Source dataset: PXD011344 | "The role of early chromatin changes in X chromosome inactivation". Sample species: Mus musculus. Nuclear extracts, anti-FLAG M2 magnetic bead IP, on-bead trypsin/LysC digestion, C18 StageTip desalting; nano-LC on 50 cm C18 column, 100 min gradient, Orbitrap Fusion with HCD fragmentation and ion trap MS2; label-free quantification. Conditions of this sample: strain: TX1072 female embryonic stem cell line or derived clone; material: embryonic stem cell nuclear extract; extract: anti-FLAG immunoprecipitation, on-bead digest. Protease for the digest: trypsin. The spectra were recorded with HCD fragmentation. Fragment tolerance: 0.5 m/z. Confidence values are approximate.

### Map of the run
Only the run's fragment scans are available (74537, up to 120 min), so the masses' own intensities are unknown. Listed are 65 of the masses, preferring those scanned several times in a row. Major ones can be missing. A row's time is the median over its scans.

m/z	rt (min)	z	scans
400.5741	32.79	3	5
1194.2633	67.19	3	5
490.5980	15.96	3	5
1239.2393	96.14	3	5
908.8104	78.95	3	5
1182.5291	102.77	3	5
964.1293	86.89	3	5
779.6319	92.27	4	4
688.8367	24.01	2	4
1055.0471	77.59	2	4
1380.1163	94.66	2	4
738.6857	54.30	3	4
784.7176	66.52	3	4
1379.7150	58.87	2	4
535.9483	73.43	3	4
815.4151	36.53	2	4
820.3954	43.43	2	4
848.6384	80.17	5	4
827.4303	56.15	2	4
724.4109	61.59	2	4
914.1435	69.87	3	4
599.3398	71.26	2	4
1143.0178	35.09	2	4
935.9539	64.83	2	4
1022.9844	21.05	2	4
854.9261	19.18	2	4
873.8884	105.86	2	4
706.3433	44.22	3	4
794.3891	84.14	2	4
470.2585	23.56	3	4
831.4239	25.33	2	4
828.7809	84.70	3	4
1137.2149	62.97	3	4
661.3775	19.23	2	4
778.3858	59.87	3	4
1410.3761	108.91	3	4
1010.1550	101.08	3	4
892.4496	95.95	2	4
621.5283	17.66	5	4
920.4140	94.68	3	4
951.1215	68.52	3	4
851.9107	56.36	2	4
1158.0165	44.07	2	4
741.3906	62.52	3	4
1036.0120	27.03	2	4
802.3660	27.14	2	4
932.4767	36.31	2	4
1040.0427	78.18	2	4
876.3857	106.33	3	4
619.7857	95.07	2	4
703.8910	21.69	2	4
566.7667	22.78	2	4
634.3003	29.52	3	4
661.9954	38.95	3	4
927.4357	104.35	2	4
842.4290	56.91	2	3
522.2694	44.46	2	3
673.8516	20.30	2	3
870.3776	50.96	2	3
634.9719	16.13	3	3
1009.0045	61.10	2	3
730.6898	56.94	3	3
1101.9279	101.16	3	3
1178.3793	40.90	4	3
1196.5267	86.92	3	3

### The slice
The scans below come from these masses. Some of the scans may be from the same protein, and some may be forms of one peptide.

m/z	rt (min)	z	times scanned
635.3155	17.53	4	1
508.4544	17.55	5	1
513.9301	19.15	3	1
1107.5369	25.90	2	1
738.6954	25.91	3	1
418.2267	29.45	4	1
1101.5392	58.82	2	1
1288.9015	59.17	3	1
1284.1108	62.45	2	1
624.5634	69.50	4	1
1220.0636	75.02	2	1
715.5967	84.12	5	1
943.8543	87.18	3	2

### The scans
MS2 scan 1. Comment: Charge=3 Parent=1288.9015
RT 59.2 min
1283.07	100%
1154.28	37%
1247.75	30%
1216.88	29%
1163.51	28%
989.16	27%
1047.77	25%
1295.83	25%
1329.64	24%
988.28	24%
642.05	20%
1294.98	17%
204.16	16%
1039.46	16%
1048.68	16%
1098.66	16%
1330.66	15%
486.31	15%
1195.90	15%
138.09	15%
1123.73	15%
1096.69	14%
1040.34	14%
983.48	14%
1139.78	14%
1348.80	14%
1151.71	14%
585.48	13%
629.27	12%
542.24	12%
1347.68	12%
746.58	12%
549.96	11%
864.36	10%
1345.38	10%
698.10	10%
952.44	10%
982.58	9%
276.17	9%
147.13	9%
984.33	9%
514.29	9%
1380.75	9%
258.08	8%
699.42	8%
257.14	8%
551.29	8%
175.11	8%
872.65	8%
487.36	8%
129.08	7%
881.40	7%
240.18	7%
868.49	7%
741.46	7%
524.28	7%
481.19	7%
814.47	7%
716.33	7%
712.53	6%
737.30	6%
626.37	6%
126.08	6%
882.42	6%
Top hit: TDSTHSSNESEYTFSSEFAETEDIAPRTEEPIEK with an M+1 precursor (85%)
From: Unconventional myosin-Va (Myo5a, Q99104)
Fragment matches: 129.08 is y1-H2O, 147.13 is y1, 276.17 is y2, 486.31 is y4, 514.29 is a5, 524.28 is b5-H2O, 542.24 is b5, 549.96 is y9^2+, 585.48 is y10^2+, 629.27 is b6, 642.05 is y11^2+, 699.42 is y12^2+ or b7-NH3, 716.33 is b7, 814.47 is y14^2+, 983.48 is y8-H2O, 984.33 is y8-H2O 13C, 988.28 is y17^2+, 1098.66 is y9, 1139.78 is y20^2+, 1151.71 is y10-H2O, 1154.28 is y30^3+, 1216.88 is y32^3+, 1345.38 is y23^2+, 1380.75 is y12-NH3

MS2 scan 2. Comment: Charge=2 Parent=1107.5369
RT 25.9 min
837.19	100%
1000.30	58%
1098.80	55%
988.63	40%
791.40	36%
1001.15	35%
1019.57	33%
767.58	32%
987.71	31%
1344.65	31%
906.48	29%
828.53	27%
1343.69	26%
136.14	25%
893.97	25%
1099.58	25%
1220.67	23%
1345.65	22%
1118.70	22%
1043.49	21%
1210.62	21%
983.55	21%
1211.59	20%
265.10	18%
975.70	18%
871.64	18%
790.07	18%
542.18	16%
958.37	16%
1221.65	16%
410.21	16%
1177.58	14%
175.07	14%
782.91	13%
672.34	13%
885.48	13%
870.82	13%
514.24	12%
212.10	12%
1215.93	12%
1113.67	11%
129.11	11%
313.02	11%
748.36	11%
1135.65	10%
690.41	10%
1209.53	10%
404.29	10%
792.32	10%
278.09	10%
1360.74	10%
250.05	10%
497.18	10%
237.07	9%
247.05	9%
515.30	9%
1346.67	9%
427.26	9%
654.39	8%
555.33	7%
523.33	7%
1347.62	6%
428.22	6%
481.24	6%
Top hit: YTYNPNTNQVIDTNATKEK (99%)
From: Retroelement silencing factor 1 (Resf1, Q5DTW7)
Fragment matches: 129.11 is y1-H2O, 237.07 is a2, 247.05 is b2-H2O, 265.10 is b2, 404.29 is y3, 410.21 is b3-H2O, 428.22 is b3, 514.24 is a4, 542.18 is b4, 672.34 is y6-H2O, 690.41 is y6, 791.40 is y7, 792.32 is y7 13C, 837.19 is y15^2+, 893.97 is y16^2+, 906.48 is y8, 975.70 is y17^2+, 1019.57 is y9, 1098.80 is precursor-H2O^2+, 1118.70 is y10, 1177.58 is b10-H2O, 1343.69 is y12-NH3, 1360.74 is y12

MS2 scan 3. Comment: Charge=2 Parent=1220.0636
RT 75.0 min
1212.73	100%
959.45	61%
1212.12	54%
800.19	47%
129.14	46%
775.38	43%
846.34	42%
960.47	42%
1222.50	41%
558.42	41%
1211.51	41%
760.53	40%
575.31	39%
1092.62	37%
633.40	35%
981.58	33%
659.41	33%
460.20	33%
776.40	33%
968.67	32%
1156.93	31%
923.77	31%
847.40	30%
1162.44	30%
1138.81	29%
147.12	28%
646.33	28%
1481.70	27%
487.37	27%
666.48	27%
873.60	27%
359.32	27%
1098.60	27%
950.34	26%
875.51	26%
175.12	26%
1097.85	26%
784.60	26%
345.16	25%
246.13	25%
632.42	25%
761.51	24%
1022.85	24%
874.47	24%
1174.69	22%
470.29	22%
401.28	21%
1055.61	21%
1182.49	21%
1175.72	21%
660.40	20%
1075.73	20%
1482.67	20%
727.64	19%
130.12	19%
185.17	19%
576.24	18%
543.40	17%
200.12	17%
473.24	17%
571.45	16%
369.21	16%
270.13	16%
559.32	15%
Top hit: KTDDDAEAICS(-18.01)M(+15.99)CNALTTAQIVK (80%)
From: Unconventional myosin-Va (Myo5a, Q99104), if the peptide is right
Fragment matches: 129.14 is y1-H2O, 147.12 is y1, 246.13 is y2, 345.16 is b3, 359.32 is y3, 460.20 is b4, 470.29 is y4-NH3, 487.37 is y4, 558.42 is y5, 559.32 is y5 13C, 575.31 is b5, 576.24 is b5 13C, 646.33 is b6, 659.41 is y6, 760.53 is y7, 761.51 is y7 13C, 775.38 is b7, 846.34 is b8, 873.60 is y8, 959.45 is b9, 960.47 is b9 13C, 1211.51 is precursor-H2O^2+

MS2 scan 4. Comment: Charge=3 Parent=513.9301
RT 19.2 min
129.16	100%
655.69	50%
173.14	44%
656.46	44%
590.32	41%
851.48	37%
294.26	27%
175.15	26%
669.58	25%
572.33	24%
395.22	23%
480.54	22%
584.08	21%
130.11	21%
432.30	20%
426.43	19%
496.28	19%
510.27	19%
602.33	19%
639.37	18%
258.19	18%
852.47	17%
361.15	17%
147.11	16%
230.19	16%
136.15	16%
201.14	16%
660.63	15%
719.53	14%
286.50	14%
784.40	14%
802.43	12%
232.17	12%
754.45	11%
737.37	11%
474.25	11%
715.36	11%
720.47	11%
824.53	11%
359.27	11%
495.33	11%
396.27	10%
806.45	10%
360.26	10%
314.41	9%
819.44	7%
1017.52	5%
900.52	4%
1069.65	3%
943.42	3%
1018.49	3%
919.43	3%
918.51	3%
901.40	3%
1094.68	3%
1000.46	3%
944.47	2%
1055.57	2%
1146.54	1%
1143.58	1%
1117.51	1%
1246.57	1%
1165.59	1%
Top hit: TKDTDKPSMLEFK (99%)
From: Retroelement silencing factor 1 (Resf1, Q5DTW7)
Fragment matches: 129.16 is y1-H2O, 147.11 is y1, 173.14 is b3^2+, 230.19 is b2, 294.26 is y2, 426.43 is y7^2+, 480.54 is y12^3+, 655.69 is y11^2+, 737.37 is y6-NH3, 754.45 is y6, 851.48 is y7, 852.47 is y7 13C, 1094.68 is y9, 1117.51 is b10, 1246.57 is b11

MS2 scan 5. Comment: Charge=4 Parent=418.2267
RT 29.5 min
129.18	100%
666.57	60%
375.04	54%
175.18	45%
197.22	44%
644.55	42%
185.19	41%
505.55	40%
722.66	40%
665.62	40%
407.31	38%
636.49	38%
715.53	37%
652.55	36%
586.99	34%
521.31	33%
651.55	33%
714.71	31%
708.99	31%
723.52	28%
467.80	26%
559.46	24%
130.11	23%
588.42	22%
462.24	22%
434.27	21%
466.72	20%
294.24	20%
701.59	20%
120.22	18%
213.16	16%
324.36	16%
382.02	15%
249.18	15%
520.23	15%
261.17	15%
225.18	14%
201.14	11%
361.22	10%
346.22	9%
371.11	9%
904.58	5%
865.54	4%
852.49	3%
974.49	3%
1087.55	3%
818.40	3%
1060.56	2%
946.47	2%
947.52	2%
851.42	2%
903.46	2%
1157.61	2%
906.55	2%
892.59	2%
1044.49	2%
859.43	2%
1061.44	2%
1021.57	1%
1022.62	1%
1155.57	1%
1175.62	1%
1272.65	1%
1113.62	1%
Top hit: QLRDPPTITDVTSAR (99%)
From: IgLON family member 5 (Iglon5, A0A0U1RP50)
Fragment matches: 175.18 is y1, 225.18 is b2-NH3, 375.04 is y7^2+, 434.27 is y4, 714.71 is y13^2+, 903.46 is b8-H2O, 904.58 is b8-NH3, 946.47 is y9-NH3, 1060.56 is y10, 1061.44 is y10 13C, 1157.61 is y11, 1272.65 is y12

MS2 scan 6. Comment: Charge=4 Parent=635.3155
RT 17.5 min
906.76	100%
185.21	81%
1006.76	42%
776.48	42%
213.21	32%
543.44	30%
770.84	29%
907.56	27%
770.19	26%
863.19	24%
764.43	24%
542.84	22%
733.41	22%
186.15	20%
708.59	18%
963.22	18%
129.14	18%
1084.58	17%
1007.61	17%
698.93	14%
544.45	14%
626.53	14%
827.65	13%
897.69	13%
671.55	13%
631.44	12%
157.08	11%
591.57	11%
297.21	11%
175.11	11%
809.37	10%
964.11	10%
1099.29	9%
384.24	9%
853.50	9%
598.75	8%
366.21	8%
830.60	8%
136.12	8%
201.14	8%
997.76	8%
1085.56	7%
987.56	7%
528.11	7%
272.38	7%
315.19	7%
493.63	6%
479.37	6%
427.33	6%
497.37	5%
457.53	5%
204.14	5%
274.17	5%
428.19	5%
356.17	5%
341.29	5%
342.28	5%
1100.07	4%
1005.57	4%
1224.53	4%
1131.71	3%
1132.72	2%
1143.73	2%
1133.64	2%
Top hit: LVEGQSISAETAKELEHNSSSHGK (99%)
From: Retroelement silencing factor 1 (Resf1, Q5DTW7)
Fragment matches: 129.14 is y1-H2O, 185.21 is a2, 204.14 is y2, 213.21 is b2, 341.29 is y3, 427.33 is y8^2+, 497.37 is y5-H2O, 671.55 is y19^3+, 733.41 is y21^3+ or b21^3+, 770.19 is b15-H2O^2+ or y22-H2O^3+, 776.48 is y22^3+, 809.37 is y23^3+, 827.65 is y15^2+, 853.50 is y8, 863.19 is y16^2+, 906.76 is y17^2+, 963.22 is y18^2+, 1006.76 is y19^2+, 1099.29 is y21^2+, 1224.53 is y11

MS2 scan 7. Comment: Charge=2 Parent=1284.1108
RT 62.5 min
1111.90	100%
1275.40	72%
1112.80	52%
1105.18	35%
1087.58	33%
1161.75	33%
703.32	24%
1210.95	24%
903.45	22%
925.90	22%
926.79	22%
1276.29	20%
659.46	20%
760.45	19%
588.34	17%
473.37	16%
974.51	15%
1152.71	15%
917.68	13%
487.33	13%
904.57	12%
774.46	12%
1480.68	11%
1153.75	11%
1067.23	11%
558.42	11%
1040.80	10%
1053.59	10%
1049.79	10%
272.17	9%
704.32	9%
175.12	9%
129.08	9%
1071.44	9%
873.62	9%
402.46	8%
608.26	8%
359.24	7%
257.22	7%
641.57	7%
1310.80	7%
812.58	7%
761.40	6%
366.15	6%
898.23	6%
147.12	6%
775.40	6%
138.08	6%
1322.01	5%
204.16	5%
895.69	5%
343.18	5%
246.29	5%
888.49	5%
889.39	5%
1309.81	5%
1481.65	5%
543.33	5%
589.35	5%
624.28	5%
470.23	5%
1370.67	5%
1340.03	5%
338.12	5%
Top hit: KKTDDDAEAICS(-18.01)M(+15.99)CNALTTAQIVK (85%)
From: Unconventional myosin-Va (Myo5a, Q99104)
Fragment matches: 129.08 is y1-H2O, 147.12 is y1, 246.29 is y2, 257.22 is b2, 359.24 is y3, 473.37 is b4, 487.33 is y4, 558.42 is y5, 588.34 is b5, 589.35 is b5 13C, 641.57 is y6-H2O, 659.46 is y6, 703.32 is b6, 704.32 is b6 13C, 760.45 is y7, 761.40 is y7 13C, 774.46 is b7, 775.40 is b7 13C, 873.62 is y8, 888.49 is y17-H2O^2+, 903.45 is b8, 904.57 is b8 13C, 974.51 is b9, 1087.58 is b10, 1105.18 is b21^2+, 1161.75 is y11, 1275.40 is precursor-H2O^2+, 1480.68 is y14

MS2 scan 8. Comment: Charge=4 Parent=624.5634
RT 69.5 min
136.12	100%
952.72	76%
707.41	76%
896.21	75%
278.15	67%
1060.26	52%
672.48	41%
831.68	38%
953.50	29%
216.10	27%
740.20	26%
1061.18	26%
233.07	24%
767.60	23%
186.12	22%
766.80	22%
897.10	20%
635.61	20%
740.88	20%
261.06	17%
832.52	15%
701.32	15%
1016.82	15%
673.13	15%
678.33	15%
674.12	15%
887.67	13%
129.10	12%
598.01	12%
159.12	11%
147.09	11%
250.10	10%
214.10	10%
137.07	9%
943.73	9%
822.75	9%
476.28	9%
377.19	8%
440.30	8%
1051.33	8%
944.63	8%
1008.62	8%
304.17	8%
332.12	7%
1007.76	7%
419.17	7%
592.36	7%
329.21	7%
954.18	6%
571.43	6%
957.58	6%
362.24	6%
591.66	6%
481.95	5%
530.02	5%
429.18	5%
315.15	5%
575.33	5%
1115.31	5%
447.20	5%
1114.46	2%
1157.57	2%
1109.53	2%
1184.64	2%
Top hit: YNVSQLEEWLRDKNLMNSGAK (99%)
From: Unconventional myosin-Va (Myo5a, Q99104)
Fragment matches: 129.10 is y1-H2O, 136.12 is imm. Y, 147.09 is y1, 159.12 is imm. W, 250.10 is a2, 261.06 is b2-NH3, 278.15 is b2, 304.17 is y6^2+, 362.24 is y4, 377.19 is b3, 447.20 is b4-NH3, 476.28 is y5, 481.95 is y9^2+, 592.36 is b5, 598.01 is y15^3+, 635.61 is y16^3+, 678.33 is y17^3+, 707.41 is y18^3+, 740.20 is y19^3+, 766.80 is y13^2+, 767.60 is b12^2+, 831.68 is y14^2+ or b13^2+, 896.21 is y15^2+, 943.73 is y16-H2O^2+, 952.72 is y16^2+, 1016.82 is y17^2+, 1060.26 is y18^2+, 1157.57 is y20-H2O^2+

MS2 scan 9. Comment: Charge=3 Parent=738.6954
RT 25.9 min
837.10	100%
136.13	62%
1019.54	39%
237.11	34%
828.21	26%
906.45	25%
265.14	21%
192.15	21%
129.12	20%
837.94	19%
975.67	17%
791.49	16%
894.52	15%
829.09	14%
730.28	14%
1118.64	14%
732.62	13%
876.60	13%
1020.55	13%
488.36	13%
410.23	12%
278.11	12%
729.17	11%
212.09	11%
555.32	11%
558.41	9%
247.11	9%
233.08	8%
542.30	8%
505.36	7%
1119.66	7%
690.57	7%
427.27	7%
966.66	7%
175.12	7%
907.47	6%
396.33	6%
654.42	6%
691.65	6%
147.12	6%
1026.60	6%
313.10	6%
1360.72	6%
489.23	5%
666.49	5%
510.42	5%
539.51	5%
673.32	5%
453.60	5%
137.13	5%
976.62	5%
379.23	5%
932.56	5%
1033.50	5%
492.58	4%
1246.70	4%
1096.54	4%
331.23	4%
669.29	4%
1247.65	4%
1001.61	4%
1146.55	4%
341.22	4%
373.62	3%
The same neutral mass as scan 2, in a different charge state and at about the same time. Recurring here: that scan's b4, y7, y8, y9, y10, y12, y15^2+ and y17^2+.
Top hit: YTYNPNTNQVIDTNATKEK (99%)
From: Retroelement silencing factor 1 (Resf1, Q5DTW7)
Fragment matches: 129.12 is y1-H2O, 136.13 is imm. Y, 147.12 is y1, 237.11 is a2, 247.11 is b2-H2O, 265.14 is b2, 396.33 is y7^2+, 410.23 is b3-H2O, 488.36 is y4-NH3 or y13^3+, 505.36 is y4, 510.42 is y9^2+, 542.30 is b4, 558.41 is y15^3+ or y5-H2O, 673.32 is y6-NH3, 732.62 is precursor-H2O^3+, 791.49 is y7, 837.10 is y15^2+, 906.45 is y8, 907.47 is y8 13C, 966.66 is y17-H2O^2+, 975.67 is y17^2+, 1001.61 is y9-H2O, 1019.54 is y9, 1020.55 is y9 13C, 1096.54 is b9, 1118.64 is y10, 1119.66 is y10 13C, 1246.70 is y11, 1247.65 is y11 13C, 1360.72 is y12

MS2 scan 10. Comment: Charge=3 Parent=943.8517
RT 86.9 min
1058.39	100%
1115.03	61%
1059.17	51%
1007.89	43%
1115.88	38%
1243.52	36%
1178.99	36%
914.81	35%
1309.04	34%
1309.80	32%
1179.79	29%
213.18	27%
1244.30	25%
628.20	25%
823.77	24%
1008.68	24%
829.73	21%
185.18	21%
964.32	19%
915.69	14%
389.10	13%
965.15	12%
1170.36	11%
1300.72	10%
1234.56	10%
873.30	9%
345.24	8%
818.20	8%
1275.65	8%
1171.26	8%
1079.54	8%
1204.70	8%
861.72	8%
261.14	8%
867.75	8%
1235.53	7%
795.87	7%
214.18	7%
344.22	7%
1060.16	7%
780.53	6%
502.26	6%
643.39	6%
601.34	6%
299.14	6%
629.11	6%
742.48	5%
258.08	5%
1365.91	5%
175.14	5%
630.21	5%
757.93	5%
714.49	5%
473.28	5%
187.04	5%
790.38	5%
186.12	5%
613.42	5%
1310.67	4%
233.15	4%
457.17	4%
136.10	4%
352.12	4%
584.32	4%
Top hit: VLMEQLTSVSEELDVRKEEVLILR with an M+1 precursor (55%)
From: Unconventional myosin-Va (Myo5a, Q99104), if the peptide is right
Fragment matches: 175.14 is y1, 185.18 is a2, 213.18 is b2, 344.22 is b3, 473.28 is b4, 584.32 is b5-NH3, 601.34 is b5, 613.42 is y5, 628.20 is y10^2+, 714.49 is b6, 742.48 is y6, 873.30 is y22^3+, 914.81 is y15^2+, 964.32 is y16^2+, 1007.89 is y17^2+, 1058.39 is y18^2+, 1115.03 is y19^2+, 1178.99 is y20^2+, 1234.56 is y21-H2O^2+ or y21-NH3^2+, 1243.52 is y21^2+, 1309.04 is y22^2+

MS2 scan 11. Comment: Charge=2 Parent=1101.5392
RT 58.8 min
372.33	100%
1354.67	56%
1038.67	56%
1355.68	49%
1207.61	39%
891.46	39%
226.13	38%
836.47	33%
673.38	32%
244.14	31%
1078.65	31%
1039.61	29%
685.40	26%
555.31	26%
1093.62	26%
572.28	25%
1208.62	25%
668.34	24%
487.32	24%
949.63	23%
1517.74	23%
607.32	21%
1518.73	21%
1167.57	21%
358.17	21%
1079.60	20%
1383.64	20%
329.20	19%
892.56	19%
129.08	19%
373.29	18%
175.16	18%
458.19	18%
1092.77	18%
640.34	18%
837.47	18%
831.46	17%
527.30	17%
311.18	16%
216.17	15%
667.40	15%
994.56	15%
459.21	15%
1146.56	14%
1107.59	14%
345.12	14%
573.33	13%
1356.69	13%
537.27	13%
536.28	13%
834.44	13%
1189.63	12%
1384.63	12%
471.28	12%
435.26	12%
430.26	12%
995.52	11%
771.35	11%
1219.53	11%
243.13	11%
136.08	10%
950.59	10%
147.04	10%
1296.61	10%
Top hit: LTNENLYFEELYADDPKK (99%)
From: Unconventional myosin-Va (Myo5a, Q99104)
Fragment matches: 129.08 is y1-H2O, 136.08 is imm. Y, 147.04 is y1, 311.18 is b3-H2O, 329.20 is b3, 372.33 is y3, 373.29 is y3 13C, 430.26 is a4, 458.19 is b4, 487.32 is y4, 555.31 is b5-NH3, 572.28 is b5, 667.40 is b6-H2O, 668.34 is b6-NH3, 673.38 is y6, 685.40 is b6, 831.46 is b7-NH3, 836.47 is y7, 837.47 is y7 13C, 949.63 is y8, 950.59 is y8 13C, 994.56 is y16^2+, 995.52 is b8, 1078.65 is y9, 1079.60 is y9 13C, 1092.77 is precursor-H2O^2+, 1107.59 is b9-NH3, 1189.63 is y10-H2O, 1207.61 is y10, 1208.62 is y10 13C, 1354.67 is y11, 1355.68 is y11 13C, 1517.74 is y12, 1518.73 is y12 13C

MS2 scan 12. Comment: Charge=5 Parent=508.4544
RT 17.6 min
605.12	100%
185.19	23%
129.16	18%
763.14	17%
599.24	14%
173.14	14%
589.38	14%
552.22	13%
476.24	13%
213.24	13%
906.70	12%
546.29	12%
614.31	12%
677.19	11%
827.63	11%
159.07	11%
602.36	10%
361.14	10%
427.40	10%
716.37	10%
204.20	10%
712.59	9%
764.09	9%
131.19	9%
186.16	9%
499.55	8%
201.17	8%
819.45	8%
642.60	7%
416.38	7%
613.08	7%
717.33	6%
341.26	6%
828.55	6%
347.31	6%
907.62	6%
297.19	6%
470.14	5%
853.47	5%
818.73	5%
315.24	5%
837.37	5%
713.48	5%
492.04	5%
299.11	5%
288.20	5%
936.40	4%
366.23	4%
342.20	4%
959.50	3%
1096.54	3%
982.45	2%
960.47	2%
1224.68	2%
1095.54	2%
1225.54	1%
The same neutral mass as scan 6, at another charge and at about the same time. Shared peaks include scan 6's b2, y2, y3, y8, y8^2+, y11, y15^2+ and y17^2+.
Top hit: LVEGQSISAETAKELEHNSSSHGK (99%)
From: Retroelement silencing factor 1 (Resf1, Q5DTW7)
Fragment matches: 129.16 is y1-H2O, 185.19 is a2, 204.20 is y2, 213.24 is b2, 341.26 is y3, 427.40 is y8^2+, 552.22 is y15^3+, 602.36 is y6, 605.12 is y17^3+, 613.08 is y11^2+, 614.31 is b6, 677.19 is y12^2+, 712.59 is y13^2+, 716.37 is y7, 763.14 is y14^2+, 827.63 is y15^2+, 853.47 is y8, 906.70 is y17^2+, 982.45 is y9, 1095.54 is y10, 1224.68 is y11, 1225.54 is y11 13C

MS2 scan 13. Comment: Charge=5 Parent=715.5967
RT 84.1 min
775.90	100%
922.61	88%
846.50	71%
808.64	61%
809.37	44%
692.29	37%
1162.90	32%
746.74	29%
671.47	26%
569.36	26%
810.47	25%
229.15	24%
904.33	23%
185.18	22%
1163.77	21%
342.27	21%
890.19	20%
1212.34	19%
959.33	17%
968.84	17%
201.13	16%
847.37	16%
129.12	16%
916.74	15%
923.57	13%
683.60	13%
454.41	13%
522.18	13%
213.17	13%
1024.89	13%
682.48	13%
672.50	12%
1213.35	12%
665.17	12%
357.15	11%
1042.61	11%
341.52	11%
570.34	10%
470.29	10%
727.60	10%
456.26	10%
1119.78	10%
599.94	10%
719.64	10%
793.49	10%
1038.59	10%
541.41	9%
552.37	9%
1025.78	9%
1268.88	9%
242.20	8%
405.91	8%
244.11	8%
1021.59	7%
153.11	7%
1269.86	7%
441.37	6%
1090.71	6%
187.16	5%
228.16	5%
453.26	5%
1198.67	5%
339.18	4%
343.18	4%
Top hit: VLENILQPMIVSGMLEHETIQGVSGVKPTGLRK (99%)
From: Unconventional myosin-Va (Myo5a, Q99104)
Fragment matches: 129.12 is y1-H2O, 185.18 is a2, 213.17 is b2, 342.27 is b3, 405.91 is b7^2+, 456.26 is b4, 522.18 is y10^2+, 541.41 is a5, 552.37 is b5-NH3, 569.36 is b5, 570.34 is b5 13C, 599.94 is y12^2+, 671.47 is y6, 672.50 is y6 13C, 682.48 is b6, 727.60 is y20^3+, 746.74 is y21^3+, 775.90 is y22^3+, 793.49 is b7-NH3, 808.64 is y23^3+, 846.50 is y24^3+, 890.19 is y25^3+, 904.33 is y17^2+, 922.61 is y26^3+, 968.84 is y18^2+ or b27^3+, 1021.59 is b9-NH3, 1038.59 is b9, 1042.61 is y10, 1090.71 is y20^2+, 1162.90 is y22^2+, 1198.67 is y12, 1212.34 is y23^2+, 1268.88 is y24^2+

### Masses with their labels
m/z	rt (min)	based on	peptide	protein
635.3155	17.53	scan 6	LVEGQSISAETAKELEHNSSSHGK	Resf1
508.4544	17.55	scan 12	LVEGQSISAETAKELEHNSSSHGK	Resf1
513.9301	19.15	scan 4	TKDTDKPSMLEFK	Resf1
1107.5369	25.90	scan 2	YTYNPNTNQVIDTNATKEK	Resf1
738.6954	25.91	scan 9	YTYNPNTNQVIDTNATKEK	Resf1
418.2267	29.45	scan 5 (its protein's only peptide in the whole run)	QLRDPPTITDVTSAR	Iglon5 (rests on one peptide)
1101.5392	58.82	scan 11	LTNENLYFEELYADDPKK	Myo5a
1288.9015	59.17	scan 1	TDSTHSSNESEYTFSSEFAETEDIAPRTEEPIEK with an M+1 precursor	Myo5a
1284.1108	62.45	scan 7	KKTDDDAEAICS(-18.01)M(+15.99)CNALTTAQIVK	Myo5a
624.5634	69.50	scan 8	YNVSQLEEWLRDKNLMNSGAK	Myo5a
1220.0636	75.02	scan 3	KTDDDAEAICS(-18.01)M(+15.99)CNALTTAQIVK (uncertain)	Myo5a, if the peptide is right
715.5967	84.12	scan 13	VLENILQPMIVSGMLEHETIQGVSGVKPTGLRK	Myo5a
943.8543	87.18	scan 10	VLMEQLTSVSEELDVRKEEVLILR with an M+1 precursor (uncertain)	Myo5a, if the peptide is right

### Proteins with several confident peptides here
- Scans 1, 7, 8, 11 and 13: 5 peptides of Unconventional myosin-Va (Myo5a, Q99104). These scans cover residues 1113-1146, 1381-1398, 1614-1646, 1719-1739 and 1756-1779 of its 1853 residues. Scans 3 and 10 may belong here too.
- Scans 2, 4, 6, 9 and 12: 3 peptides of Retroelement silencing factor 1 (Resf1, Q5DTW7). These scans cover residues 368-386, 1281-1304 and 1399-1411 of its 1521 residues.